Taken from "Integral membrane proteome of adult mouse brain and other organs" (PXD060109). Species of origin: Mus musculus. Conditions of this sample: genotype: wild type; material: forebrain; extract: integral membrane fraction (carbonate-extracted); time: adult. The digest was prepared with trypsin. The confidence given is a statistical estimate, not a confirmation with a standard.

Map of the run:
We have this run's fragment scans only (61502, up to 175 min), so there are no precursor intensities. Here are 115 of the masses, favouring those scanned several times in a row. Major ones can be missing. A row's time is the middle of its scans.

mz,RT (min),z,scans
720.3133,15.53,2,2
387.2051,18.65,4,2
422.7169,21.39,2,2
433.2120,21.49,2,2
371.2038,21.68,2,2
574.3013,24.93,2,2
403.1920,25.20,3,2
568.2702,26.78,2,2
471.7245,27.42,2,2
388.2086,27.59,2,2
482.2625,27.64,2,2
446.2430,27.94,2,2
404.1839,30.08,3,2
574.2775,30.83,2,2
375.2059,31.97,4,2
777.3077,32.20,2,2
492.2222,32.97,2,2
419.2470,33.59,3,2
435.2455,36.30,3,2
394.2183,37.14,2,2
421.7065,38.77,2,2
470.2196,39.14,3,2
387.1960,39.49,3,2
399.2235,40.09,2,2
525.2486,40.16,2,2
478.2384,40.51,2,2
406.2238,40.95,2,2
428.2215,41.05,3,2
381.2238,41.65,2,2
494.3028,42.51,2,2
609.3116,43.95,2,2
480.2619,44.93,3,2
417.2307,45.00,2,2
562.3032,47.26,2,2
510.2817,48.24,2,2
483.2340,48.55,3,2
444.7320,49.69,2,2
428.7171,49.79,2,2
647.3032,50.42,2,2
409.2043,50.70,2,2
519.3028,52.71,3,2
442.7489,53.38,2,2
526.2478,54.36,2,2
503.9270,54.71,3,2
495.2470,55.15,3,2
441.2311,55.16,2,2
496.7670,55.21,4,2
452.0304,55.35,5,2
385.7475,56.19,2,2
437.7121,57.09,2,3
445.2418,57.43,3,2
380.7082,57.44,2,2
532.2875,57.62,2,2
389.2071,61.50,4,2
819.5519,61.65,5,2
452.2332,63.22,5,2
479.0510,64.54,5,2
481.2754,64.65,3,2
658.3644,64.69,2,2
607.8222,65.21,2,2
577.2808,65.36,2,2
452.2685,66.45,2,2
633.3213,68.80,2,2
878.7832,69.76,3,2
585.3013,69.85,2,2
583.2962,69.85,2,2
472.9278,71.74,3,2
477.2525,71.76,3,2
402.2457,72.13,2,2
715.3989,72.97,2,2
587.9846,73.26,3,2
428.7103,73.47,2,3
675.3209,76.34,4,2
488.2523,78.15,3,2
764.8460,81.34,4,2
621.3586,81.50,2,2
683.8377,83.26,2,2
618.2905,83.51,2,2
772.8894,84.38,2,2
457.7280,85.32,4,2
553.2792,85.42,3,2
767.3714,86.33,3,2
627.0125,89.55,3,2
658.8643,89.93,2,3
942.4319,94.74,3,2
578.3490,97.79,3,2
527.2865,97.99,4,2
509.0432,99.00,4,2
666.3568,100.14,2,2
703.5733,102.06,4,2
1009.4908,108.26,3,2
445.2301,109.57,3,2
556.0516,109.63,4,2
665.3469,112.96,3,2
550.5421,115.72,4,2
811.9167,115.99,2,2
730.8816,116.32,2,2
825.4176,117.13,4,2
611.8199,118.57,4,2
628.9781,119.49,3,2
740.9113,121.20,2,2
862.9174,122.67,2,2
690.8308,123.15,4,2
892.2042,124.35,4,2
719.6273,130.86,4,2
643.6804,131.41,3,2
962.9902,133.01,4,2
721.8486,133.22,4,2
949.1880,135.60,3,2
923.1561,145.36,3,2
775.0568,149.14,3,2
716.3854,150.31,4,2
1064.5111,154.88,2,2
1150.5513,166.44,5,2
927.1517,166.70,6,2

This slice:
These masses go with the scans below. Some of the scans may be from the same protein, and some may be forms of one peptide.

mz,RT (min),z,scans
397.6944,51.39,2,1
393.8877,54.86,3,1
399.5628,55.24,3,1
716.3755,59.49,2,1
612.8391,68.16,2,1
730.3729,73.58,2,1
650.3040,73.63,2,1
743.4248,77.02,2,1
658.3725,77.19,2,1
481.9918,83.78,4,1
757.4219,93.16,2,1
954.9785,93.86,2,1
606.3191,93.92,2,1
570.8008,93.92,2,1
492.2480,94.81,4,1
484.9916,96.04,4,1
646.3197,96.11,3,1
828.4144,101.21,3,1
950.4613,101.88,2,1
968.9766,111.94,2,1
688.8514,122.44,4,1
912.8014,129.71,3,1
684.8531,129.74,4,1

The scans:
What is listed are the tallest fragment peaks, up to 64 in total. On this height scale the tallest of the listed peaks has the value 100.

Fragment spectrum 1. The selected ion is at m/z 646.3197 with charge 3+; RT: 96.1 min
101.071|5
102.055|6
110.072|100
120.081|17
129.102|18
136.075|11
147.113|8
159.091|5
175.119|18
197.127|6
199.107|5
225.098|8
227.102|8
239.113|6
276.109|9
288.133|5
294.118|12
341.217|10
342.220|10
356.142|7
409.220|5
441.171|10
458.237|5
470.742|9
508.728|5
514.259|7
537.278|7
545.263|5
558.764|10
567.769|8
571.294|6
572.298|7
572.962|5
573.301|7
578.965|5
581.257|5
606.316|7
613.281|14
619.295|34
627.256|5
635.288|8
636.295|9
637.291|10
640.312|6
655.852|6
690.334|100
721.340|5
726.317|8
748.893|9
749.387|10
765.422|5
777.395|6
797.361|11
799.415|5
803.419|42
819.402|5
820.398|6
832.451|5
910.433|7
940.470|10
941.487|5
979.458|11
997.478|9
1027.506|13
Possible identities:
#1 S[Formyl]SHTWVALSHIAGLC[Carbamidomethyl]NR: 25%
#2 SS[Formyl]HTWVALSHIAGLC[Carbamidomethyl]NR: 25%
#3 [Formyl]-SSHTWVALSHIAGLC[Carbamidomethyl]NR: 20%
#4 SSHT[Formyl]WVALSHIAGLC[Carbamidomethyl]NR: 10%
#5 none of these: 20%
Same sequence; the site is what is uncertain.
Source protein: Sodium/potassium-transporting ATPase subunit alpha-3 (Atp1a3, Q6PIC6)
Fragment assignments (first sequence):
| m/z | ion |
|---|---|
| 110.072 | immonium H |
| 159.091 | immonium W |
| 175.119 | y1 |
| 225.098 | y3^2 |
| 239.113 | internal HT |
| 288.133 | internal TW |
| 409.220 | internal ALSH |
| 441.171 | b4 |
| 458.237 | internal TWVA |
| 470.742 | y8^2 |
| 514.259 | y9^2 |
| 558.764 | b10-18^2 |
| 567.769 | b10^2 |
| 578.965 | y15^3 |
| 606.316 | y11^2 |
| 619.295 | y5 |
| 627.256 | b5 |
| 640.312 | precursor-18^3 |
| 655.852 | y12^2 |
| 690.334 | y6 |
| 726.317 | b6 |
| 748.893 | y13^2 |
| 797.361 | b7 |
| 799.415 | y14^2 |
| 803.419 | y7 |
| 910.433 | b8 |
| 940.470 | y8 |
| 979.458 | b9-18 |
| 997.478 | b9 |
| 1027.506 | y9 |

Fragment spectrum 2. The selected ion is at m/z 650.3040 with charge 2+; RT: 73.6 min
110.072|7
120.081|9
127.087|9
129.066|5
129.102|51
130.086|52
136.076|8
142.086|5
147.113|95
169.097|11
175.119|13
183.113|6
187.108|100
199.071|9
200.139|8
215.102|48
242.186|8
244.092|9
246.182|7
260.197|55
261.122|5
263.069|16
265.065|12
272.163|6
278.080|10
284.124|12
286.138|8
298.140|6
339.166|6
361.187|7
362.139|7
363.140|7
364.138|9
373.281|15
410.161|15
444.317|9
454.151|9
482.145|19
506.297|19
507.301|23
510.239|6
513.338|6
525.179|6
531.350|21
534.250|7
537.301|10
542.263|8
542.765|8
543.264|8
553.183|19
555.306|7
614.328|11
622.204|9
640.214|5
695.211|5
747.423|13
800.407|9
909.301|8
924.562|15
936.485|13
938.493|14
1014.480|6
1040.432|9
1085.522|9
Possible identities:
#1 DVAGDASESALLK plus an aluminium ion in place of three protons (+23.958 Da), site not determined: 90%
Source protein: Sodium/potassium-transporting ATPase subunit alpha-3 (Atp1a3, Q6PIC6)
Fragment assignments:
| m/z | ion |
|---|---|
| 129.066 | internal AG |
| 129.102 | y1-18 |
| 130.086 | y1-17 |
| 147.113 | y1 |
| 187.108 | a2 |
| 215.102 | b2 |
| 242.186 | y2-18 |
| 260.197 | y2 |
| 286.138 | b3 |
| 373.281 | y3 |
| 444.317 | y4 |
| 454.151 | a5 |
| 482.145 | b5 |
| 513.338 | y5-18 |
| 531.350 | y5 |
| 534.250 | y11-18^2 |
| 553.183 | b6 |
| 622.204 | b7-18 |
| 640.214 | b7 |
| 747.423 | y7 |

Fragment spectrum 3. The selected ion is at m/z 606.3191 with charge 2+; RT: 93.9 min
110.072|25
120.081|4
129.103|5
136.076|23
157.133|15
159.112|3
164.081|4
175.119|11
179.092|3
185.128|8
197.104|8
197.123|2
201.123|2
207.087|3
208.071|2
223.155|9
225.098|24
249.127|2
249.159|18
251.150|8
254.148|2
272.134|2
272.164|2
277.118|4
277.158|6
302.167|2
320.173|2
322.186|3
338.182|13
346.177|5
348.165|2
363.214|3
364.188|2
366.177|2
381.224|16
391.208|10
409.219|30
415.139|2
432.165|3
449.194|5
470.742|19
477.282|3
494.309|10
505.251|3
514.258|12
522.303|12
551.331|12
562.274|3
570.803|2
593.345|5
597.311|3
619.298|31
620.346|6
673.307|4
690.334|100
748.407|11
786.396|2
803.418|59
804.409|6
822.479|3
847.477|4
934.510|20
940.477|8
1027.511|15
Possible identities:
#1 ALSHIAGLC[Carbamidomethyl]NR: 99%
Source protein: Sodium/potassium-transporting ATPase subunit alpha-3 (Atp1a3, Q6PIC6)
Fragment assignments:
| m/z | ion |
|---|---|
| 110.072 | immonium H |
| 157.133 | a2 |
| 175.119 | y1 |
| 185.128 | b2 |
| 197.104 | internal SH-28 |
| 201.123 | internal LS |
| 207.087 | internal SH-18 |
| 223.155 | internal HI-28 |
| 225.098 | internal SH |
| 251.150 | internal HI |
| 254.148 | b3-18 |
| 272.134 | y2-17 |
| 272.164 | b3 |
| 320.173 | internal LSH-18 |
| 322.186 | internal HIA |
| 338.182 | internal LSH |
| 381.224 | a4 |
| 391.208 | b4-18 |
| 409.219 | b4 |
| 432.165 | y3-17 |
| 449.194 | y3 |
| 470.742 | y8^2 |
| 494.309 | a5 |
| 505.251 | y9-18^2 |
| 514.258 | y9^2 |
| 522.303 | b5 |
| 562.274 | y4 |
| 570.803 | y10^2 |
| 593.345 | b6 |
| 597.311 | precursor-18^2 |
| 619.298 | y5 |
| 673.307 | y6-17 |
| 690.334 | y6 |
| 786.396 | y7-17 |
| 803.418 | y7 |
| 940.477 | y8 |
| 1027.511 | y9 |

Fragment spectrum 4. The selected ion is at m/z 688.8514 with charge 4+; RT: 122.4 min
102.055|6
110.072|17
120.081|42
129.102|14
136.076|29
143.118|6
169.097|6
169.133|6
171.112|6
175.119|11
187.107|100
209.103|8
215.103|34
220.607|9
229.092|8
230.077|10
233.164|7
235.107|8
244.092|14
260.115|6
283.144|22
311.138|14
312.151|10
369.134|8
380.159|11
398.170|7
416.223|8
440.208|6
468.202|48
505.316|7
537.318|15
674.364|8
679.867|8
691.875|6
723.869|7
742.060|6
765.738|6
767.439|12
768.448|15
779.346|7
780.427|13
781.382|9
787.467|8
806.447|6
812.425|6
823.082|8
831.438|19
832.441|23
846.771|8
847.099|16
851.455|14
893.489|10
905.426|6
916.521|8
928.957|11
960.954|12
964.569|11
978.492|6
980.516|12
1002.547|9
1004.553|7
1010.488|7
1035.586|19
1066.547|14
Possible identities:
#1 DVAGDASESALLKC[Carbamidomethyl]IELSSGSVKLM[Oxidation]R: 90%
Source protein: Sodium/potassium-transporting ATPase subunit alpha-3 (Atp1a3, Q6PIC6)
Fragment assignments:
| m/z | ion |
|---|---|
| 102.055 | immonium E |
| 175.119 | y1 |
| 187.107 | a2 |
| 215.103 | b2 |
| 244.092 | internal AGD |
| 742.060 | y20^3 |
| 765.738 | y21^3 |
| 780.427 | y14-64^2 |
| 806.447 | y7 |
| 812.425 | y14^2 |
| 823.082 | y23^3 |
| 846.771 | y24^3 |
| 847.099 | y24^3+i |
| 893.489 | y8 |
| 916.521 | y16-18^2 |
| 980.516 | y9 |
| 1004.553 | y18^2 |

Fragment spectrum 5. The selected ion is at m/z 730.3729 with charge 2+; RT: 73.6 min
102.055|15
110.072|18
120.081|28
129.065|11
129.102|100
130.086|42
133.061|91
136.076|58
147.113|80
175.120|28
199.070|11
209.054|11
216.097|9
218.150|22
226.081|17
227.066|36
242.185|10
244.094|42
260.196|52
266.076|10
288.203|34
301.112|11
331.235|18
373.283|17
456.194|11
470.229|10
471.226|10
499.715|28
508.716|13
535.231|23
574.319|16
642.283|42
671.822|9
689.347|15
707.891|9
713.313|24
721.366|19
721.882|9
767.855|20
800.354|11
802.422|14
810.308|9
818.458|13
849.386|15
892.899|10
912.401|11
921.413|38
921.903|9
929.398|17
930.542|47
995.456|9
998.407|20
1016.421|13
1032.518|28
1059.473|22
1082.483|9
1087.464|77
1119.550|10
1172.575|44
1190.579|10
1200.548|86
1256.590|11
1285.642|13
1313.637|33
Possible identities:
#1 [Formyl]-RDVAGDASESALLK: 30%
#2 none of these: 70%
Source protein: Sodium/potassium-transporting ATPase subunit alpha-3 (Atp1a3, Q6PIC6), if the peptide is right
Fragment assignments:
| m/z | ion |
|---|---|
| 102.055 | immonium E |
| 129.102 | y1-18 |
| 130.086 | y1-17 |
| 147.113 | y1 |
| 242.185 | y2-18 |
| 244.094 | internal AGD |
| 260.196 | y2 |
| 373.283 | y3 |
| 456.194 | b9-18^2 |
| 470.229 | b4 |
| 499.715 | b10-18^2 |
| 508.716 | b10^2 |
| 535.231 | b11-18^2 |
| 642.283 | b6 |
| 713.313 | b7 |
| 721.366 | precursor-18^2 |
| 800.354 | b8 |
| 818.458 | y8 |
| 929.398 | b9 |
| 998.407 | b10-18 |
| 1016.421 | b10 |
| 1059.473 | a11 |
| 1087.464 | b11 |
| 1200.548 | b12 |
| 1285.642 | a13 |
| 1313.637 | b13 |

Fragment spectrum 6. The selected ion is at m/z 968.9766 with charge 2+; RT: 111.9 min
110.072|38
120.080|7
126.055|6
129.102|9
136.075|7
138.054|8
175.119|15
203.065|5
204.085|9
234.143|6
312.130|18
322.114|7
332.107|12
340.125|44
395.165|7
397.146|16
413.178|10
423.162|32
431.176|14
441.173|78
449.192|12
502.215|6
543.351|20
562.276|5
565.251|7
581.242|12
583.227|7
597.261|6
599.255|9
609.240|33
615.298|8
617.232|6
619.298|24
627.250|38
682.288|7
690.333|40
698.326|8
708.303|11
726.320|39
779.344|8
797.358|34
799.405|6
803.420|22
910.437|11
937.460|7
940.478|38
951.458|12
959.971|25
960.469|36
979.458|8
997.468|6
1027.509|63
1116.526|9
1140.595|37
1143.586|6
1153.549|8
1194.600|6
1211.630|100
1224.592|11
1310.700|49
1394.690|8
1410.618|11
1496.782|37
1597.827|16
Relative to scan 3, this peptide measures about 725.31 Da heavier. Shared peaks include that scan's y1, y3, y4, y5, y6, y7, y8 and y9. Moved by the same mass: scan 3's b2 to 910.437 (b8 here), b3 to 997.468 (b9 here).
Possible identities:
#1 [Formyl]-SSHTWVALSHIAGLC[Carbamidomethyl]NR: 75%
#2 S[Formyl]SHTWVALSHIAGLC[Carbamidomethyl]NR: 5%
#3 SS[Formyl]HTWVALSHIAGLC[Carbamidomethyl]NR: 5%
Same sequence; the site is what is uncertain.
Source protein: Sodium/potassium-transporting ATPase subunit alpha-3 (Atp1a3, Q6PIC6)
Fragment assignments (first sequence):
| m/z | ion |
|---|---|
| 110.072 | immonium H |
| 175.119 | y1 |
| 203.065 | b2 |
| 312.130 | a3 |
| 322.114 | b3-18 |
| 340.125 | b3 |
| 413.178 | a4 |
| 423.162 | b4-18 |
| 441.173 | b4 |
| 449.192 | y3 |
| 562.276 | y4 |
| 599.255 | a5 |
| 609.240 | b5-18 |
| 619.298 | y5 |
| 627.250 | b5 |
| 690.333 | y6 |
| 698.326 | a6 |
| 708.303 | b6-18 |
| 726.320 | b6 |
| 779.344 | b7-18 |
| 797.358 | b7 |
| 803.420 | y7 |
| 910.437 | b8 |
| 940.478 | y8 |
| 959.971 | precursor-18^2 |
| 960.469 | precursor-17^2 |
| 979.458 | b9-18 |
| 997.468 | b9 |
| 1027.509 | y9 |
| 1116.526 | b10-18 |
| 1140.595 | y10 |
| 1194.600 | y11-17 |
| 1211.630 | y11 |
| 1310.700 | y12 |
| 1496.782 | y13 |
| 1597.827 | y14 |

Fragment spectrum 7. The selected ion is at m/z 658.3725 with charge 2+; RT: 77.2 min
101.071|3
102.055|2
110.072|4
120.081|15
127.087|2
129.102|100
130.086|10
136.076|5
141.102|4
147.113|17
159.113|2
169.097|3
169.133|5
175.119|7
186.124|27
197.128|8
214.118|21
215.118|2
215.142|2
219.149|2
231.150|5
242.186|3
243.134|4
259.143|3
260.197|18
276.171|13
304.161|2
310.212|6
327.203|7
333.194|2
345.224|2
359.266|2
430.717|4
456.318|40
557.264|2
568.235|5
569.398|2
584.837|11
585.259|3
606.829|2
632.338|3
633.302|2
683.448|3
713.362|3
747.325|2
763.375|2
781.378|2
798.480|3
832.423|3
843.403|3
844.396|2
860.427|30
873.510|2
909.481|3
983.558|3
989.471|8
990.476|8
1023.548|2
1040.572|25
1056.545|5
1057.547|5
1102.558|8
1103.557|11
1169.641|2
Possible identities:
#1 FKGGQDNIPVLK: 99%
Source protein: Sodium/potassium-transporting ATPase subunit alpha-3 (Atp1a3, Q6PIC6)
Fragment assignments:
| m/z | ion |
|---|---|
| 101.071 | immonium Q |
| 120.081 | immonium F |
| 129.102 | y1-18 |
| 130.086 | y1-17 |
| 147.113 | y1 |
| 169.133 | internal PV-28 |
| 186.124 | internal KG |
| 197.128 | internal PV |
| 242.186 | y2-18 |
| 259.143 | b2-17 |
| 260.197 | y2 |
| 276.171 | b2 |
| 310.212 | internal IPV |
| 333.194 | b3 |
| 359.266 | y3 |
| 430.717 | b8^2 |
| 456.318 | y4 |
| 569.398 | y5 |
| 584.837 | y11^2 |
| 633.302 | b6 |
| 683.448 | y6 |
| 798.480 | y7 |
| 843.403 | b8-17 |
| 860.427 | b8 |
| 983.558 | y9 |
| 1023.548 | y10-17 |
| 1040.572 | y10 |
| 1056.545 | b10 |
| 1057.547 | b10+i |
| 1169.641 | b11 |

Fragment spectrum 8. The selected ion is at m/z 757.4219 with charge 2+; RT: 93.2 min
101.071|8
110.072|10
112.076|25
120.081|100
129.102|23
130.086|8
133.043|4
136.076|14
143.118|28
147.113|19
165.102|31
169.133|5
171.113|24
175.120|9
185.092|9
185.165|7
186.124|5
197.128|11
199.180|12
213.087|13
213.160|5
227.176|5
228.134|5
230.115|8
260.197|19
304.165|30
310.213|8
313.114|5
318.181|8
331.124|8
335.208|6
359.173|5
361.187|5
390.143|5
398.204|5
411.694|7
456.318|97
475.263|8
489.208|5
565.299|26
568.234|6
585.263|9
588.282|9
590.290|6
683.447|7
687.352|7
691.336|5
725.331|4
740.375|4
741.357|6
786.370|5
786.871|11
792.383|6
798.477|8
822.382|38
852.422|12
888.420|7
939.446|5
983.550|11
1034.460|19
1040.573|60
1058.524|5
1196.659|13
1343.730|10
Relative to scan 7, the neutral mass is about 198.10 Da heavier. The peaks in common include that scan's y1, y2, y4, y6, y7, y9 and y10. Moved by the same mass: that scan's b8 to 1058.524 (b10 here).
Possible identities:
#1 AVFK[Formyl]GGQDNIPVLK: 90%
Source protein: Sodium/potassium-transporting ATPase subunit alpha-3 (Atp1a3, Q6PIC6)
Fragment assignments:
| m/z | ion |
|---|---|
| 101.071 | immonium Q |
| 120.081 | immonium F |
| 129.102 | y1-18 |
| 130.086 | y1-17 |
| 143.118 | a2 |
| 147.113 | y1 |
| 169.133 | internal PV-28 |
| 171.113 | b2 |
| 185.165 | internal VL-28 |
| 197.128 | internal PV |
| 213.160 | internal VL |
| 228.134 | internal NI |
| 260.197 | y2 |
| 304.165 | internal FK[Formyl] |
| 310.213 | internal IPV |
| 318.181 | b3 |
| 361.187 | internal FK[Formyl]G |
| 456.318 | y4 |
| 683.447 | y6 |
| 798.477 | y7 |
| 983.550 | y9 |
| 1040.573 | y10 |
| 1058.524 | b10 |
| 1196.659 | y11 |
| 1343.730 | y12 |

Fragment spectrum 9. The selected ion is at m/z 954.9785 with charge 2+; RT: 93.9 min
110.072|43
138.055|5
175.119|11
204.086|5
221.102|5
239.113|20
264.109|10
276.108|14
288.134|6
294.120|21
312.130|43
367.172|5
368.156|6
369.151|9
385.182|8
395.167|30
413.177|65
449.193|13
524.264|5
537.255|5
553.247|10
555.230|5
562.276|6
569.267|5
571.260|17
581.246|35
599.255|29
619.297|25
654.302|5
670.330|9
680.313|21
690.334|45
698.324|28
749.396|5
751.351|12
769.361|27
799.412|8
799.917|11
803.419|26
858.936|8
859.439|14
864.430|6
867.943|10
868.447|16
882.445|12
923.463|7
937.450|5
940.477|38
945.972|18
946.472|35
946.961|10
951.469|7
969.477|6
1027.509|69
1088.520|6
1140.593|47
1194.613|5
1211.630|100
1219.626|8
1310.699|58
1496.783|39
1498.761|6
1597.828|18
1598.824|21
Against scan 3, this peptide measures about 697.32 Da heavier. The peaks in common include scan 3's y1, y3, y4, y5, y6, y7, y8 and y9. Shifted by that mass: that scan's b2 to 882.445 (b8 here), b3 to 969.477 (b9 here), b5 to 1219.626 (b11 here).
Possible identities:
#1 SSHTWVALSHIAGLC[Carbamidomethyl]NR: 99%
Source protein: Sodium/potassium-transporting ATPase subunit alpha-3 (Atp1a3, Q6PIC6)
Fragment assignments:
| m/z | ion |
|---|---|
| 110.072 | immonium H |
| 175.119 | y1 |
| 221.102 | internal HT-18 |
| 239.113 | internal HT |
| 288.134 | internal TW |
| 294.120 | b3-18 |
| 312.130 | b3 |
| 385.182 | a4 |
| 395.167 | b4-18 |
| 413.177 | b4 |
| 449.193 | y3 |
| 524.264 | internal HTWV |
| 562.276 | y4 |
| 571.260 | a5 |
| 581.246 | b5-18 |
| 599.255 | b5 |
| 619.297 | y5 |
| 670.330 | a6 |
| 680.313 | b6-18 |
| 690.334 | y6 |
| 698.324 | b6 |
| 751.351 | b7-18 |
| 769.361 | b7 |
| 799.412 | y14^2 |
| 799.917 | y14^2+i |
| 803.419 | y7 |
| 858.936 | y15-18^2 |
| 859.439 | y15-17^2 |
| 864.430 | b8-18 |
| 867.943 | y15^2 |
| 868.447 | y15^2+i |
| 882.445 | b8 |
| 940.477 | y8 |
| 945.972 | precursor-18^2 |
| 946.472 | precursor-17^2 |
| 951.469 | b9-18 |
| 969.477 | b9 |
| 1027.509 | y9 |
| 1088.520 | b10-18 |
| 1140.593 | y10 |
| 1194.613 | y11-17 |
| 1211.630 | y11 |
| 1219.626 | b11 |
| 1310.699 | y12 |
| 1496.783 | y13 |
| 1597.828 | y14 |
| 1598.824 | y14+i |

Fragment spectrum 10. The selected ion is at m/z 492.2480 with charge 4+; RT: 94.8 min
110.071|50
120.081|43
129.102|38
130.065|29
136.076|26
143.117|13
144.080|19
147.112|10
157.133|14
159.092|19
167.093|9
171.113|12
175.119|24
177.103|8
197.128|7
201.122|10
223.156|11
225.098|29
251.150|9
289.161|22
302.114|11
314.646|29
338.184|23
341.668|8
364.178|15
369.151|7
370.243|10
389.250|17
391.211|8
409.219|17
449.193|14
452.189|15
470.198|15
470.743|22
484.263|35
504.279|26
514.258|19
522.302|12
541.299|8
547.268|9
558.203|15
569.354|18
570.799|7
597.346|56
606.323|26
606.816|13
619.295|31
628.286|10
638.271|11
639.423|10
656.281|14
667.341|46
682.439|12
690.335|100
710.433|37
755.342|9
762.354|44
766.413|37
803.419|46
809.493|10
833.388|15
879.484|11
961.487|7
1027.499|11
Possible identities:
#1 [Carbamidomethyl]-SSHTWVALSHIAGLC[Carbamidomethyl]NR: 45%
#2 SSH[Carbamidomethyl]TWVALSHIAGLC[Carbamidomethyl]NR: 25%
#3 none of these: 30%
Same sequence; the site is what is uncertain.
Source protein: Sodium/potassium-transporting ATPase subunit alpha-3 (Atp1a3, Q6PIC6), if the peptide is right
Fragment assignments (first sequence):
| m/z | ion |
|---|---|
| 110.071 | immonium H |
| 159.092 | immonium W |
| 175.119 | y1 |
| 225.098 | y3^2 |
| 289.161 | y2 |
| 338.184 | internal LSH |
| 369.151 | b3 |
| 409.219 | internal ALSH |
| 449.193 | y3 |
| 452.189 | b4-18 |
| 470.198 | b4 |
| 470.743 | y8^2 |
| 514.258 | y9^2 |
| 570.799 | y10^2 |
| 606.323 | y11^2 |
| 619.295 | y5 |
| 628.286 | a5 |
| 638.271 | b5-18 |
| 656.281 | b5 |
| 690.335 | y6 |
| 755.342 | b6 |
| 803.419 | y7 |
| 1027.499 | y9 |

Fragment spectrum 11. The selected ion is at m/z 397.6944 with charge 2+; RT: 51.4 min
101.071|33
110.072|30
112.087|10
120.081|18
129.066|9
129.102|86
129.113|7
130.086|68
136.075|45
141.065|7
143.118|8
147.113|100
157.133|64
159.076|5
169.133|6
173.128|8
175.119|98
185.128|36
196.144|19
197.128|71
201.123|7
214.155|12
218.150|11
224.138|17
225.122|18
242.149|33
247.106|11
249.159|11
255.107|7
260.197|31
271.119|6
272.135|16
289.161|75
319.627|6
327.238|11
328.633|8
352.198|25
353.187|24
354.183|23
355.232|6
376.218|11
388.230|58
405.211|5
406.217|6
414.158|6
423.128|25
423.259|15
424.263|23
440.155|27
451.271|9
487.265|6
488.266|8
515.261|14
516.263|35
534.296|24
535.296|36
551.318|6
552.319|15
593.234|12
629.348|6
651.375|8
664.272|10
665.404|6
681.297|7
Possible identities:
#1 IAGLC[Trioxidation]NR: 90%
Source protein: Sodium/potassium-transporting ATPase subunit alpha-3 (Atp1a3, Q6PIC6) (or a close relative)
Fragment assignments:
| m/z | ion |
|---|---|
| 112.087 | immonium R-17 |
| 129.113 | immonium R |
| 157.133 | a2 |
| 175.119 | y1 |
| 185.128 | b2 |
| 214.155 | a3 |
| 224.138 | b3-18 |
| 242.149 | b3 |
| 272.135 | y2-17 |
| 289.161 | y2 |
| 327.238 | a4 |
| 355.232 | b4 |
| 423.128 | y3-17 |
| 440.155 | y3 |
| 593.234 | y5-17 |
| 664.272 | y6-17 |
| 681.297 | y6 |

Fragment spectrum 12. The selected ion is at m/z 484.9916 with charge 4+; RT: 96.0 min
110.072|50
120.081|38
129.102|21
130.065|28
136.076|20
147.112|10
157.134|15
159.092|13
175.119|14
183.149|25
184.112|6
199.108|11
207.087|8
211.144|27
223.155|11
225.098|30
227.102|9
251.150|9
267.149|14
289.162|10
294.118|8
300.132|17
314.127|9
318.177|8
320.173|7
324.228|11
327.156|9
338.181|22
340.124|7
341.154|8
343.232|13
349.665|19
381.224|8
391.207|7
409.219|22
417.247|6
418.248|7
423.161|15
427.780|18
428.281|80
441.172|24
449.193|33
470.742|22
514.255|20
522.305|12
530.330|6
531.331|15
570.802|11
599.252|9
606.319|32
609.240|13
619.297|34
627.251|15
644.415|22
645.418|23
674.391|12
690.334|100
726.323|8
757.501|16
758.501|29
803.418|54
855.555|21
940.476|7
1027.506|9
Relative to scan 9, the neutral mass is about 27.99 Da heavier. The peaks in common include scan 9's y1, y3, y5, y6, y7, y8 and y9. Shifted by that mass: that scan's b3 to 340.124, b4 to 441.172, b5 to 627.251, b6 to 726.323.
Possible identities:
#1 [Formyl]-SSHTWVALSHIAGLC[Carbamidomethyl]NR: 65%
#2 S[Formyl]SHTWVALSHIAGLC[Carbamidomethyl]NR: 10%
#3 SS[Formyl]HTWVALSHIAGLC[Carbamidomethyl]NR: 10%
#4 none of these: 15%
Same sequence; the site is what is uncertain.
Source protein: Sodium/potassium-transporting ATPase subunit alpha-3 (Atp1a3, Q6PIC6)
Fragment assignments (first sequence):
| m/z | ion |
|---|---|
| 110.072 | immonium H |
| 159.092 | immonium W |
| 175.119 | y1 |
| 223.155 | internal HI-28 |
| 225.098 | y3^2 |
| 251.150 | internal HI |
| 289.162 | y2 |
| 314.127 | b5^2 |
| 320.173 | internal LSH-18 |
| 338.181 | internal LSH |
| 340.124 | b3 |
| 409.219 | internal ALSH |
| 423.161 | b4-18 |
| 441.172 | b4 |
| 449.193 | y3 |
| 470.742 | y8^2 |
| 514.255 | y9^2 |
| 570.802 | y10^2 |
| 599.252 | a5 |
| 606.319 | y11^2 |
| 609.240 | b5-18 |
| 619.297 | y5 |
| 627.251 | b5 |
| 690.334 | y6 |
| 726.323 | b6 |
| 803.418 | y7 |
| 940.476 | y8 |
| 1027.506 | y9 |

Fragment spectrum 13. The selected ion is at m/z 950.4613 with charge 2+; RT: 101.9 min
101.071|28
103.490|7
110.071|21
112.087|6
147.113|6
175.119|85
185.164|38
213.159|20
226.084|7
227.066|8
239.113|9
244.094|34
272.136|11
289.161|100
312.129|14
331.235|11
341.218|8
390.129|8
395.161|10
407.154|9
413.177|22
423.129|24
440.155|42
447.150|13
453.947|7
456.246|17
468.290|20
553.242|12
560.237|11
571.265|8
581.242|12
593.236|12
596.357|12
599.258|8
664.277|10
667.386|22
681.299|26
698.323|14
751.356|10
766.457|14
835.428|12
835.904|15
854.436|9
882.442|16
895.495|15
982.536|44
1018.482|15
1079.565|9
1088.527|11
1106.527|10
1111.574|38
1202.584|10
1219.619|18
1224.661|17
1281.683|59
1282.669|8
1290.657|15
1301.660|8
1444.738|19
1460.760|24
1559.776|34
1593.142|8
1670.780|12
Against scan 9, the neutral mass is about 9.03 Da lighter. Shared peaks include scan 9's b3, b4, b5, b6, b8, b11 and y1. Moved by the same mass: scan 9's y3 to 440.155, y4 to 553.242, y6 to 681.299, y9 to 1018.482, y11 to 1202.584.
Possible identities:
#1 SSHTWVALSHIAGLC[Trioxidation]NR: 90%
Source protein: Sodium/potassium-transporting ATPase subunit alpha-3 (Atp1a3, Q6PIC6)
Fragment assignments:
| m/z | ion |
|---|---|
| 110.071 | immonium H |
| 112.087 | immonium R-17 |
| 175.119 | y1 |
| 239.113 | internal HT |
| 272.136 | y2-17 |
| 289.161 | y2 |
| 312.129 | b3 |
| 395.161 | b4-18 |
| 413.177 | b4 |
| 423.129 | y3-17 |
| 440.155 | y3 |
| 553.242 | y4 |
| 571.265 | a5 |
| 581.242 | b5-18 |
| 593.236 | y5-17 |
| 599.258 | b5 |
| 664.277 | y6-17 |
| 681.299 | y6 |
| 698.323 | b6 |
| 751.356 | b7-18 |
| 882.442 | b8 |
| 1018.482 | y9 |
| 1088.527 | b10-18 |
| 1106.527 | b10 |
| 1202.584 | y11 |
| 1219.619 | b11 |
| 1290.657 | b12 |
| 1301.660 | y12 |
| 1460.760 | b14 |

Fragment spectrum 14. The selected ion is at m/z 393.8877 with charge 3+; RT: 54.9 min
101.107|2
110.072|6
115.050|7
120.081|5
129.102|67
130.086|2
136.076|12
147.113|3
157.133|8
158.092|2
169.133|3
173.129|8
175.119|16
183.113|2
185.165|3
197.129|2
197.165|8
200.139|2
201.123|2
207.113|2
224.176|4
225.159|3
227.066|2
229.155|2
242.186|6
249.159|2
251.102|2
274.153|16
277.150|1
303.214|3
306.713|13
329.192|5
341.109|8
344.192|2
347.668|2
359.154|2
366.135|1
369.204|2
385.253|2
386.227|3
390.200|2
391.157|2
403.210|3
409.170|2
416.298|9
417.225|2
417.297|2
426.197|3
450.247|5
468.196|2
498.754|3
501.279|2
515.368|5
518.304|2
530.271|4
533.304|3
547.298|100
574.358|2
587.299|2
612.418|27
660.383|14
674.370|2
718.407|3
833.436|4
Possible identities:
#1 GGQ[Ammonia-loss]DNIPVLKR: 40%
#2 GGQDN[Ammonia-loss]IPVLKR: 30%
#3 none of these: 30%
Same sequence; the site is what is uncertain.
Source protein: Sodium/potassium-transporting ATPase subunit alpha-3 (Atp1a3, Q6PIC6), if the peptide is right
Fragment assignments (first sequence):
| m/z | ion |
|---|---|
| 101.107 | immonium K |
| 115.050 | b2 |
| 158.092 | y1-17 |
| 175.119 | y1 |
| 200.139 | y3-17^2 |
| 303.214 | y2 |
| 306.713 | y5^2 |
| 341.109 | b4 |
| 416.298 | y3 |
| 515.368 | y4 |
| 533.304 | y9^2 |
| 612.418 | y5 |

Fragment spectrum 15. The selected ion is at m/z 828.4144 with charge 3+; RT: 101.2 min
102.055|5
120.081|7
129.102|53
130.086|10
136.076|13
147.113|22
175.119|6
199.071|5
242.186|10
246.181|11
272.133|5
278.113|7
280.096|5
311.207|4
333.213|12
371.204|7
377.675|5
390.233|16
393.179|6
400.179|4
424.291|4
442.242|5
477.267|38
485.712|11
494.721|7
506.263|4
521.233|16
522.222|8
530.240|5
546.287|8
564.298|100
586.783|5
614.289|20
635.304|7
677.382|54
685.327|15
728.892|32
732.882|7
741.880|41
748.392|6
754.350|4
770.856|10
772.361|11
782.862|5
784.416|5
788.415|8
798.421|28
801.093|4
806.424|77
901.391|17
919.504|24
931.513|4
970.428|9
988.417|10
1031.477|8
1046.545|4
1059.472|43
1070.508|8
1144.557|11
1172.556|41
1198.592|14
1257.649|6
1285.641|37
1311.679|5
Possible identities:
#1 RDVAGDASESALLKC[Trioxidation]IELSSGSVK: 90%
Source protein: Sodium/potassium-transporting ATPase subunit alpha-3 (Atp1a3, Q6PIC6)
Fragment assignments:
| m/z | ion |
|---|---|
| 102.055 | immonium E |
| 129.102 | y1-18 |
| 130.086 | y1-17 |
| 147.113 | y1 |
| 242.186 | internal LK |
| 246.181 | y2 |
| 272.133 | b2 |
| 280.096 | internal KC[Trioxidation] |
| 333.213 | y3 |
| 371.204 | b3 |
| 377.675 | b8-18^2 |
| 390.233 | y4 |
| 393.179 | internal LKC[Trioxidation] |
| 442.242 | b4 |
| 477.267 | y5 |
| 485.712 | b10-18^2 |
| 494.721 | b10^2 |
| 506.263 | internal LLKC[Trioxidation] |
| 521.233 | b11-18^2 |
| 522.222 | internal KC[Trioxidation]IE |
| 530.240 | b11^2 |
| 546.287 | y6-18 |
| 564.298 | y6 |
| 586.783 | b12^2 |
| 614.289 | b6 |
| 677.382 | y7 |
| 685.327 | b7 |
| 748.392 | y14^2 |
| 754.350 | b8-18 |
| 772.361 | b8 |
| 782.862 | b15^2 |
| 788.415 | y8-18 |
| 806.424 | y8 |
| 901.391 | b9 |
| 919.504 | y9 |
| 970.428 | b10-18 |
| 988.417 | b10 |
| 1031.477 | a11 |
| 1059.472 | b11 |
| 1070.508 | y10 |
| 1144.557 | a12 |
| 1172.556 | b12 |
| 1198.592 | y11 |
| 1257.649 | a13 |
| 1285.641 | b13 |
| 1311.679 | y12 |

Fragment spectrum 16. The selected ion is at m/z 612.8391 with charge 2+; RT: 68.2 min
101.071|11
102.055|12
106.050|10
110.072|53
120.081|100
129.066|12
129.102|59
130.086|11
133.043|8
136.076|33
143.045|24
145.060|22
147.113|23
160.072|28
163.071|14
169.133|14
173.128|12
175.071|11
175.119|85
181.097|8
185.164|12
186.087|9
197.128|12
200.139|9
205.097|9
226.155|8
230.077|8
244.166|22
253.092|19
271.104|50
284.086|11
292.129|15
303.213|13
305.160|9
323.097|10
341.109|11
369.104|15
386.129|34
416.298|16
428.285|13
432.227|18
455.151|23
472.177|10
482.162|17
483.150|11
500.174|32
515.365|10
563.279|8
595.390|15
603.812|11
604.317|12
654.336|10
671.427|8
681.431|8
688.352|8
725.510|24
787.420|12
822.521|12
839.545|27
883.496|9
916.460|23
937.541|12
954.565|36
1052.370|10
Possible identities:
#1 [Formyl]-GGQDNIPVLKR: 85%
#2 none of these: 15%
Source protein: Sodium/potassium-transporting ATPase subunit alpha-3 (Atp1a3, Q6PIC6)
Fragment assignments:
| m/z | ion |
|---|---|
| 101.071 | immonium Q |
| 143.045 | b2 |
| 175.119 | y1 |
| 253.092 | b3-18 |
| 271.104 | b3 |
| 303.213 | y2 |
| 369.104 | b4-17 |
| 386.129 | b4 |
| 416.298 | y3 |
| 472.177 | a5 |
| 482.162 | b5-18 |
| 483.150 | b5-17 |
| 500.174 | b5 |
| 515.365 | y4 |
| 595.390 | y5-17 |
| 725.510 | y6 |
| 822.521 | y7-17 |
| 839.545 | y7 |
| 937.541 | y8-17 |
| 954.565 | y8 |

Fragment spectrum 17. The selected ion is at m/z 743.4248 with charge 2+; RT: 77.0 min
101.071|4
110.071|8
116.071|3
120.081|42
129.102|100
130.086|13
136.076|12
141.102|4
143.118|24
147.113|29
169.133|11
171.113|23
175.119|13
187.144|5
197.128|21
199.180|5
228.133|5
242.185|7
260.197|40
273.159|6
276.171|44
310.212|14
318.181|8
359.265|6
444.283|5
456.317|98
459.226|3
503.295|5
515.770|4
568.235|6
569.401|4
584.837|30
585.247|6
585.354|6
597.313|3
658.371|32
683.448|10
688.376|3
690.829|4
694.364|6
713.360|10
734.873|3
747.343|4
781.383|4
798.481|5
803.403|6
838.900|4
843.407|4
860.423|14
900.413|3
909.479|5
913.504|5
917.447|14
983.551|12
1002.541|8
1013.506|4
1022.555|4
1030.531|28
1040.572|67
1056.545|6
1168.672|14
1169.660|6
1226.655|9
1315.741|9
Compared with scan 8, the neutral mass is about 27.99 Da lighter. Recurring here: that scan's b2, b3, y1, y2, y4, y6, y9 and y10. Shifted by that mass: that scan's b10 to 1030.531, y11 to 1168.672, y12 to 1315.741.
Possible identities:
#1 AVFKGGQDNIPVLK: 99%
Source protein: Sodium/potassium-transporting ATPase subunit alpha-3 (Atp1a3, Q6PIC6)
Fragment assignments:
| m/z | ion |
|---|---|
| 101.071 | immonium Q |
| 120.081 | immonium F |
| 129.102 | y1-18 |
| 130.086 | y1-17 |
| 143.118 | a2 |
| 147.113 | y1 |
| 169.133 | internal PV-28 |
| 171.113 | b2 |
| 197.128 | internal PV |
| 228.133 | internal NI |
| 242.185 | y2-18 |
| 260.197 | y2 |
| 276.171 | internal FK |
| 310.212 | internal IPV |
| 318.181 | b3 |
| 359.265 | y3 |
| 456.317 | y4 |
| 459.226 | b9^2 |
| 503.295 | b5 |
| 515.770 | b10^2 |
| 569.401 | y5 |
| 584.837 | y11^2 |
| 658.371 | y12^2 |
| 683.448 | y6 |
| 688.376 | b7 |
| 803.403 | b8 |
| 900.413 | b9-17 |
| 917.447 | b9 |
| 983.551 | y9 |
| 1002.541 | a10 |
| 1013.506 | b10-17 |
| 1022.555 | y10-18 |
| 1030.531 | b10 |
| 1040.572 | y10 |
| 1168.672 | y11 |
| 1226.655 | b12 |
| 1315.741 | y12 |

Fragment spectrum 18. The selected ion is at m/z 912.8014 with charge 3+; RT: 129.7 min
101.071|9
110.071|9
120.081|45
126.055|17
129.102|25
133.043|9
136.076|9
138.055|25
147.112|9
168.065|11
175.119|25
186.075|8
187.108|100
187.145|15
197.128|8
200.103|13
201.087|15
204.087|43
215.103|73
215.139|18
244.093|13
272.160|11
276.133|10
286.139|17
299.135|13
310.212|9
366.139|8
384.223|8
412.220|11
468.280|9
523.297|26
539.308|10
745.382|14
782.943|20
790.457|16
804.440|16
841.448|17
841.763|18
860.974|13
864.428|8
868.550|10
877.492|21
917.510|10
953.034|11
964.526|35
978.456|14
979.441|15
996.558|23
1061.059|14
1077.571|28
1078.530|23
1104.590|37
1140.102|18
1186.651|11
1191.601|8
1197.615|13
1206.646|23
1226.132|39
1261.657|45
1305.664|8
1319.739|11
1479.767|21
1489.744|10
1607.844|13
Relative to scan 4, this peptide measures about 15.99 Da lighter. Recurring here: that scan's b2 and y1. Moved by the same mass, divided by the ion's charge: that scan's y7 to 790.457, y8 to 877.492, y9 to 964.526, y14^2 to 804.440, y18^2 to 996.558.
Possible identities:
#1 DVAGDASESALLKC[Carbamidomethyl]IELSSGSVKLMR: 99%
Source protein: Sodium/potassium-transporting ATPase subunit alpha-3 (Atp1a3, Q6PIC6)
Fragment assignments:
| m/z | ion |
|---|---|
| 133.043 | immonium C(cam) |
| 175.119 | y1 |
| 187.108 | a2 |
| 215.103 | b2 |
| 244.093 | internal AGD |
| 272.160 | internal SAL |
| 286.139 | b3 |
| 539.308 | y10^2 |
| 790.457 | y7 |
| 804.440 | y14^2 |
| 860.974 | y15^2 |
| 877.492 | y8 |
| 917.510 | y16^2 |
| 953.034 | y17^2 |
| 964.526 | y9 |
| 996.558 | y18^2 |
| 1061.059 | y19^2 |
| 1104.590 | y20^2 |
| 1140.102 | y21^2 |
| 1197.615 | y22^2 |
| 1206.646 | y11 |
| 1226.132 | y23^2 |
| 1261.657 | y24^2 |
| 1319.739 | y12 |
| 1479.767 | y13 |
| 1607.844 | y14 |

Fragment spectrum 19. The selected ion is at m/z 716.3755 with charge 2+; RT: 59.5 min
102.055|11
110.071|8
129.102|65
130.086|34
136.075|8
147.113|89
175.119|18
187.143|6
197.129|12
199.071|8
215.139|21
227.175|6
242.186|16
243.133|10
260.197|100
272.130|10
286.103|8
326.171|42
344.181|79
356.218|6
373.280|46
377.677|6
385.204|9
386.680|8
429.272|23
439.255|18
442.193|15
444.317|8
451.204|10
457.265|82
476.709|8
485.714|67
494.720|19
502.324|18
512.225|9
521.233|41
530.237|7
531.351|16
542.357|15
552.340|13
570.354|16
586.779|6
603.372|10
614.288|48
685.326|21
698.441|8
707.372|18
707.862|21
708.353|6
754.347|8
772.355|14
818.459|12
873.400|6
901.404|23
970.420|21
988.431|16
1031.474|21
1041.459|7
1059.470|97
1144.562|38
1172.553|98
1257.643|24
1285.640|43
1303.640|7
Relative to scan 2, the neutral mass is about 132.14 Da heavier. Shared peaks include that scan's y1, y2, y3, y4 and y5. Moved by the same mass: scan 2's b5 to 614.288 (b6 here), b6 to 685.326 (b7 here), b7 to 772.355 (b8 here).
Possible identities:
#1 RDVAGDASESALLK: 99%
Source protein: Sodium/potassium-transporting ATPase subunit alpha-3 (Atp1a3, Q6PIC6)
Fragment assignments:
| m/z | ion |
|---|---|
| 102.055 | immonium E |
| 129.102 | y1-18 |
| 130.086 | y1-17 |
| 147.113 | y1 |
| 227.175 | internal LL |
| 242.186 | y2-18 |
| 260.197 | y2 |
| 373.280 | y3 |
| 377.677 | b8-18^2 |
| 386.680 | b8^2 |
| 444.317 | y4 |
| 451.204 | b9^2 |
| 485.714 | b10-18^2 |
| 494.720 | b10^2 |
| 521.233 | b11-18^2 |
| 530.237 | b11^2 |
| 531.351 | y5 |
| 586.779 | b12^2 |
| 614.288 | b6 |
| 685.326 | b7 |
| 707.372 | precursor-18^2 |
| 707.862 | precursor-17^2 |
| 754.347 | b8-18 |
| 772.355 | b8 |
| 818.459 | y8 |
| 873.400 | a9 |
| 901.404 | b9 |
| 970.420 | b10-18 |
| 988.431 | b10 |
| 1031.474 | a11 |
| 1041.459 | b11-18 |
| 1059.470 | b11 |
| 1144.562 | a12 |
| 1172.553 | b12 |
| 1257.643 | a13 |
| 1285.640 | b13 |

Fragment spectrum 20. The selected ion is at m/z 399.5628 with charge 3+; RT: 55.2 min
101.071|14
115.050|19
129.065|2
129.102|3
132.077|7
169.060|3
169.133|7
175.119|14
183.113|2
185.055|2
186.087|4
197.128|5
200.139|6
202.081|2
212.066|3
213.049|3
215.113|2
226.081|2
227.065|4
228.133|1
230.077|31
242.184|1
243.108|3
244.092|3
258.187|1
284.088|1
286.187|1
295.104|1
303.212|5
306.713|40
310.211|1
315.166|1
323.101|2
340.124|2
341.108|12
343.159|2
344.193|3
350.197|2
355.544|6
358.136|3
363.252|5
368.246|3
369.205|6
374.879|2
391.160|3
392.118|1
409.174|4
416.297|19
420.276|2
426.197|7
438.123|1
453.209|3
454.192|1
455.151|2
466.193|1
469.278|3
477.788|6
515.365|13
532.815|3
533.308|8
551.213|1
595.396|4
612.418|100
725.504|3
Relative to scan 16, this peptide measures about 28.00 Da lighter. The peaks in common include that scan's y1, y2, y3, y4 and y6. Shifted by that mass: that scan's b2 to 115.050, b3 to 243.108, b4 to 358.136.
Possible identities:
#1 GGQDNIPVLKR: 99%
Source protein: Sodium/potassium-transporting ATPase subunit alpha-3 (Atp1a3, Q6PIC6)
Fragment assignments:
| m/z | ion |
|---|---|
| 101.071 | immonium Q |
| 115.050 | b2 |
| 169.133 | internal PV-28 |
| 175.119 | y1 |
| 186.087 | internal GQ |
| 197.128 | internal PV |
| 200.139 | y3-17^2 |
| 202.081 | internal DN-28 |
| 215.113 | a3 |
| 226.081 | b3-17 |
| 228.133 | internal NI |
| 230.077 | internal DN |
| 242.184 | internal LK |
| 243.108 | b3 |
| 244.092 | internal QD |
| 258.187 | y4^2 |
| 286.187 | y2-17 |
| 303.212 | y2 |
| 306.713 | y5^2 |
| 310.211 | internal IPV |
| 340.124 | b4-18 |
| 341.108 | b4-17 |
| 343.159 | internal DNI |
| 358.136 | b4 |
| 363.252 | y6^2 |
| 416.297 | y3 |
| 420.276 | y7^2 |
| 455.151 | b5-17 |
| 469.278 | y8-17^2 |
| 477.788 | y8^2 |
| 515.365 | y4 |
| 532.815 | y9-18^2 |
| 533.308 | y9-17^2 |
| 595.396 | y5-17 |
| 612.418 | y5 |
| 725.504 | y6 |

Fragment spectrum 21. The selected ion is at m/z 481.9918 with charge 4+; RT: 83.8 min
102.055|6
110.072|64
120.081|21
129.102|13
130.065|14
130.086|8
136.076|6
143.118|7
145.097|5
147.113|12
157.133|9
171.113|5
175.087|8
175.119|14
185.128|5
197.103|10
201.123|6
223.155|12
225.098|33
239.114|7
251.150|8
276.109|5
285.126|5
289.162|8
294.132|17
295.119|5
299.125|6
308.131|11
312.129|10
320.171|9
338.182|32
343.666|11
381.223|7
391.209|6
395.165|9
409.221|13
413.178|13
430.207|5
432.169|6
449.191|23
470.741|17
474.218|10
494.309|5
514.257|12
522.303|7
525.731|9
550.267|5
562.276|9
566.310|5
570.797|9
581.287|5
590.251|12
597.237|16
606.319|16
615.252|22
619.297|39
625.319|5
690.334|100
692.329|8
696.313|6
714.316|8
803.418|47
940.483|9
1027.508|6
Against scan 9, this peptide measures about 16.00 Da heavier. Shared peaks include scan 9's y1, y3, y4, y5, y6, y7, y8 and y9. Moved by the same mass: that scan's b5 to 615.252, b6 to 714.316.
Possible identities:
#1 SSHTW[Oxidation]VALSHIAGLC[Carbamidomethyl]NR: 90%
Source protein: Sodium/potassium-transporting ATPase subunit alpha-3 (Atp1a3, Q6PIC6)
Fragment assignments:
| m/z | ion |
|---|---|
| 110.072 | immonium H |
| 143.118 | internal VA-28 |
| 157.133 | internal AL-28 |
| 171.113 | internal VA |
| 175.119 | y1 |
| 185.128 | internal AL |
| 201.123 | internal LS |
| 223.155 | internal HI-28 |
| 225.098 | y3^2 |
| 239.114 | internal HT |
| 251.150 | internal HI |
| 289.162 | y2 |
| 299.125 | b5-18^2 |
| 308.131 | b5^2 |
| 312.129 | b3 |
| 320.171 | internal LSH-18 |
| 338.182 | internal LSH |
| 395.165 | b4-18 |
| 409.221 | internal ALSH |
| 413.178 | b4 |
| 432.169 | y3-17 |
| 449.191 | y3 |
| 470.741 | y8^2 |
| 514.257 | y9^2 |
| 562.276 | y4 |
| 570.797 | y10^2 |
| 597.237 | b5-18 |
| 606.319 | y11^2 |
| 615.252 | b5 |
| 619.297 | y5 |
| 690.334 | y6 |
| 696.313 | b6-18 |
| 714.316 | b6 |
| 803.418 | y7 |
| 940.483 | y8 |
| 1027.508 | y9 |

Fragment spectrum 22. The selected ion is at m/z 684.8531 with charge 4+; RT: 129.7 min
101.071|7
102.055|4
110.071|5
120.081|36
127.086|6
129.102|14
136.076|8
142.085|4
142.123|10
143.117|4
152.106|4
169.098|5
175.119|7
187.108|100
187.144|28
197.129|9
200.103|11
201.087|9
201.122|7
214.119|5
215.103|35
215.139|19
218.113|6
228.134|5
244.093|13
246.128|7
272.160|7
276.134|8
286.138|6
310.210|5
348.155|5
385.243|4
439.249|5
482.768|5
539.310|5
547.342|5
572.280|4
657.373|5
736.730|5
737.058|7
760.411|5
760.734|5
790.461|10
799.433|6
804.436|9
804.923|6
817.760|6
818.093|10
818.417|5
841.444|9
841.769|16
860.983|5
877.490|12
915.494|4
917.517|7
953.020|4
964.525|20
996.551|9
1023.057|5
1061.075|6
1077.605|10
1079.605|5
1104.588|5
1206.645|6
The same neutral mass as scan 18, in a different charge state and at about the same time. Shared peaks include that scan's y10^2, y11, y14^2, y15^2, y16^2, y18^2, y19^2 and y20^2.
Possible identities:
#1 DVAGDASESALLKC[Carbamidomethyl]IELSSGSVKLMR: 99%
Source protein: Sodium/potassium-transporting ATPase subunit alpha-3 (Atp1a3, Q6PIC6)
Fragment assignments:
| m/z | ion |
|---|---|
| 102.055 | immonium E |
| 175.119 | y1 |
| 187.108 | a2 |
| 201.122 | internal LS |
| 215.103 | b2 |
| 228.134 | internal VAG |
| 244.093 | internal AGD |
| 272.160 | internal SAL |
| 286.138 | b3 |
| 385.243 | internal SALL |
| 439.249 | y8^2 |
| 482.768 | y9^2 |
| 539.310 | y10^2 |
| 547.342 | y4 |
| 736.730 | y20^3 |
| 737.058 | y20^3+i |
| 760.411 | y21^3 |
| 790.461 | y7 |
| 804.436 | y14^2 |
| 817.760 | y23^3 |
| 818.093 | y23^3+i |
| 841.444 | y24^3 |
| 860.983 | y15^2 |
| 877.490 | y8 |
| 917.517 | y16^2 |
| 964.525 | y9 |
| 996.551 | y18^2 |
| 1061.075 | y19^2 |
| 1077.605 | y10 |
| 1104.588 | y20^2 |
| 1206.645 | y11 |

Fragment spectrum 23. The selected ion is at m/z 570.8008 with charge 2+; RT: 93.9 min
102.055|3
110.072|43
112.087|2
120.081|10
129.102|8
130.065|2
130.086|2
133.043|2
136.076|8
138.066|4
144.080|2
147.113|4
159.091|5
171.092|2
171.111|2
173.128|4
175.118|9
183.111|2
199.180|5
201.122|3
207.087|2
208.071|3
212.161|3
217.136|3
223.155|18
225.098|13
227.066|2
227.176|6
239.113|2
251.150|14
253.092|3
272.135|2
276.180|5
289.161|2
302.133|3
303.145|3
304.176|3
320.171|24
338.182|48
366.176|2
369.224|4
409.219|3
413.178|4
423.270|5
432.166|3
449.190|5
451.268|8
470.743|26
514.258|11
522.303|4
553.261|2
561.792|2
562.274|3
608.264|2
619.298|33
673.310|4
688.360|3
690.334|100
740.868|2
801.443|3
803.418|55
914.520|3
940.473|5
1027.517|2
Relative to scan 3, the neutral mass is about 71.04 Da lighter. The peaks in common include that scan's y4, y5, y6, y7, y8, y8^2, y9 and y9^2. Shifted by that mass: scan 3's b3 to 201.122 (b2 here), b4 to 338.182 (b3 here), b5 to 451.268 (b4 here), b6 to 522.303 (b5 here).
Possible identities:
#1 LSHIAGLC[Carbamidomethyl]NR: 99%
Source protein: Sodium/potassium-transporting ATPase subunit alpha-3 (Atp1a3, Q6PIC6)
Fragment assignments:
| m/z | ion |
|---|---|
| 110.072 | immonium H |
| 112.087 | immonium R-17 |
| 133.043 | immonium C(cam) |
| 171.111 | internal GL |
| 173.128 | a2 |
| 175.118 | y1 |
| 183.111 | b2-18 |
| 201.122 | b2 |
| 207.087 | internal SH-18 |
| 223.155 | internal HI-28 |
| 225.098 | internal SH |
| 251.150 | internal HI |
| 272.135 | y2-17 |
| 289.161 | y2 |
| 320.171 | b3-18 |
| 338.182 | b3 |
| 409.219 | internal SHIA |
| 423.270 | a4 |
| 432.166 | y3-17 |
| 449.190 | y3 |
| 451.268 | b4 |
| 470.743 | y8^2 |
| 514.258 | y9^2 |
| 522.303 | b5 |
| 561.792 | precursor-18^2 |
| 562.274 | y4 |
| 619.298 | y5 |
| 673.310 | y6-17 |
| 690.334 | y6 |
| 803.418 | y7 |
| 940.473 | y8 |
| 1027.517 | y9 |

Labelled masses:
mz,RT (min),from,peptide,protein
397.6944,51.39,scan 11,IAGLC[Trioxidation]NR,Atp1a3 (or a close relative)
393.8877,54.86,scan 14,GGQ[Ammonia-loss]DNIPVLKR (only a guess),"Atp1a3, if the peptide is right"
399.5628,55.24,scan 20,GGQDNIPVLKR,Atp1a3
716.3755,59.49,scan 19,RDVAGDASESALLK,Atp1a3
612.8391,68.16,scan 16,[Formyl]-GGQDNIPVLKR,Atp1a3
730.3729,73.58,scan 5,[Formyl]-RDVAGDASESALLK (only a guess),"Atp1a3, if the peptide is right"
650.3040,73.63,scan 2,DVAGDASESALLK + an aluminium ion in place of three protons (+23.958 Da) (site open),Atp1a3
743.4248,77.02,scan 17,AVFKGGQDNIPVLK,Atp1a3
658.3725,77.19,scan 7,FKGGQDNIPVLK,Atp1a3
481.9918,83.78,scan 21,SSHTW[Oxidation]VALSHIAGLC[Carbamidomethyl]NR,Atp1a3
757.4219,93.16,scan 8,AVFK[Formyl]GGQDNIPVLK,Atp1a3
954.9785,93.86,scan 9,SSHTWVALSHIAGLC[Carbamidomethyl]NR,Atp1a3
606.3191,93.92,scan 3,ALSHIAGLC[Carbamidomethyl]NR,Atp1a3
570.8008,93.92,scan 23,LSHIAGLC[Carbamidomethyl]NR,Atp1a3
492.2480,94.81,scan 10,[Carbamidomethyl]-SSHTWVALSHIAGLC[Carbamidomethyl]NR (only a guess),"Atp1a3, if the peptide is right"
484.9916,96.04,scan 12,[Formyl]-SSHTWVALSHIAGLC[Carbamidomethyl]NR (site uncertain),Atp1a3
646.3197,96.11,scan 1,S[Formyl]SHTWVALSHIAGLC[Carbamidomethyl]NR (site uncertain),Atp1a3
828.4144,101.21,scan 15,RDVAGDASESALLKC[Trioxidation]IELSSGSVK,Atp1a3
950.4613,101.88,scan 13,SSHTWVALSHIAGLC[Trioxidation]NR,Atp1a3
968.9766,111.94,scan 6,[Formyl]-SSHTWVALSHIAGLC[Carbamidomethyl]NR (site uncertain),Atp1a3
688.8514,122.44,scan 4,DVAGDASESALLKC[Carbamidomethyl]IELSSGSVKLM[Oxidation]R,Atp1a3
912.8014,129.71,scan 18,DVAGDASESALLKC[Carbamidomethyl]IELSSGSVKLMR,Atp1a3
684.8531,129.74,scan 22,DVAGDASESALLKC[Carbamidomethyl]IELSSGSVKLMR,Atp1a3

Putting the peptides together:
- Scans 1, 2, 3, 4, 6, 7, 8, 9, 11, 12, 13, 15, 16, 17, 18, 19, 20, 21, 22 and 23: 11 peptides of Sodium/potassium-transporting ATPase subunit alpha-3 (Atp1a3, Q6PIC6). These scans cover residues 404-461 of its 1013 residues. 1 of the peptides could also come from a close relative. Scans 5, 10 and 14 may belong here too.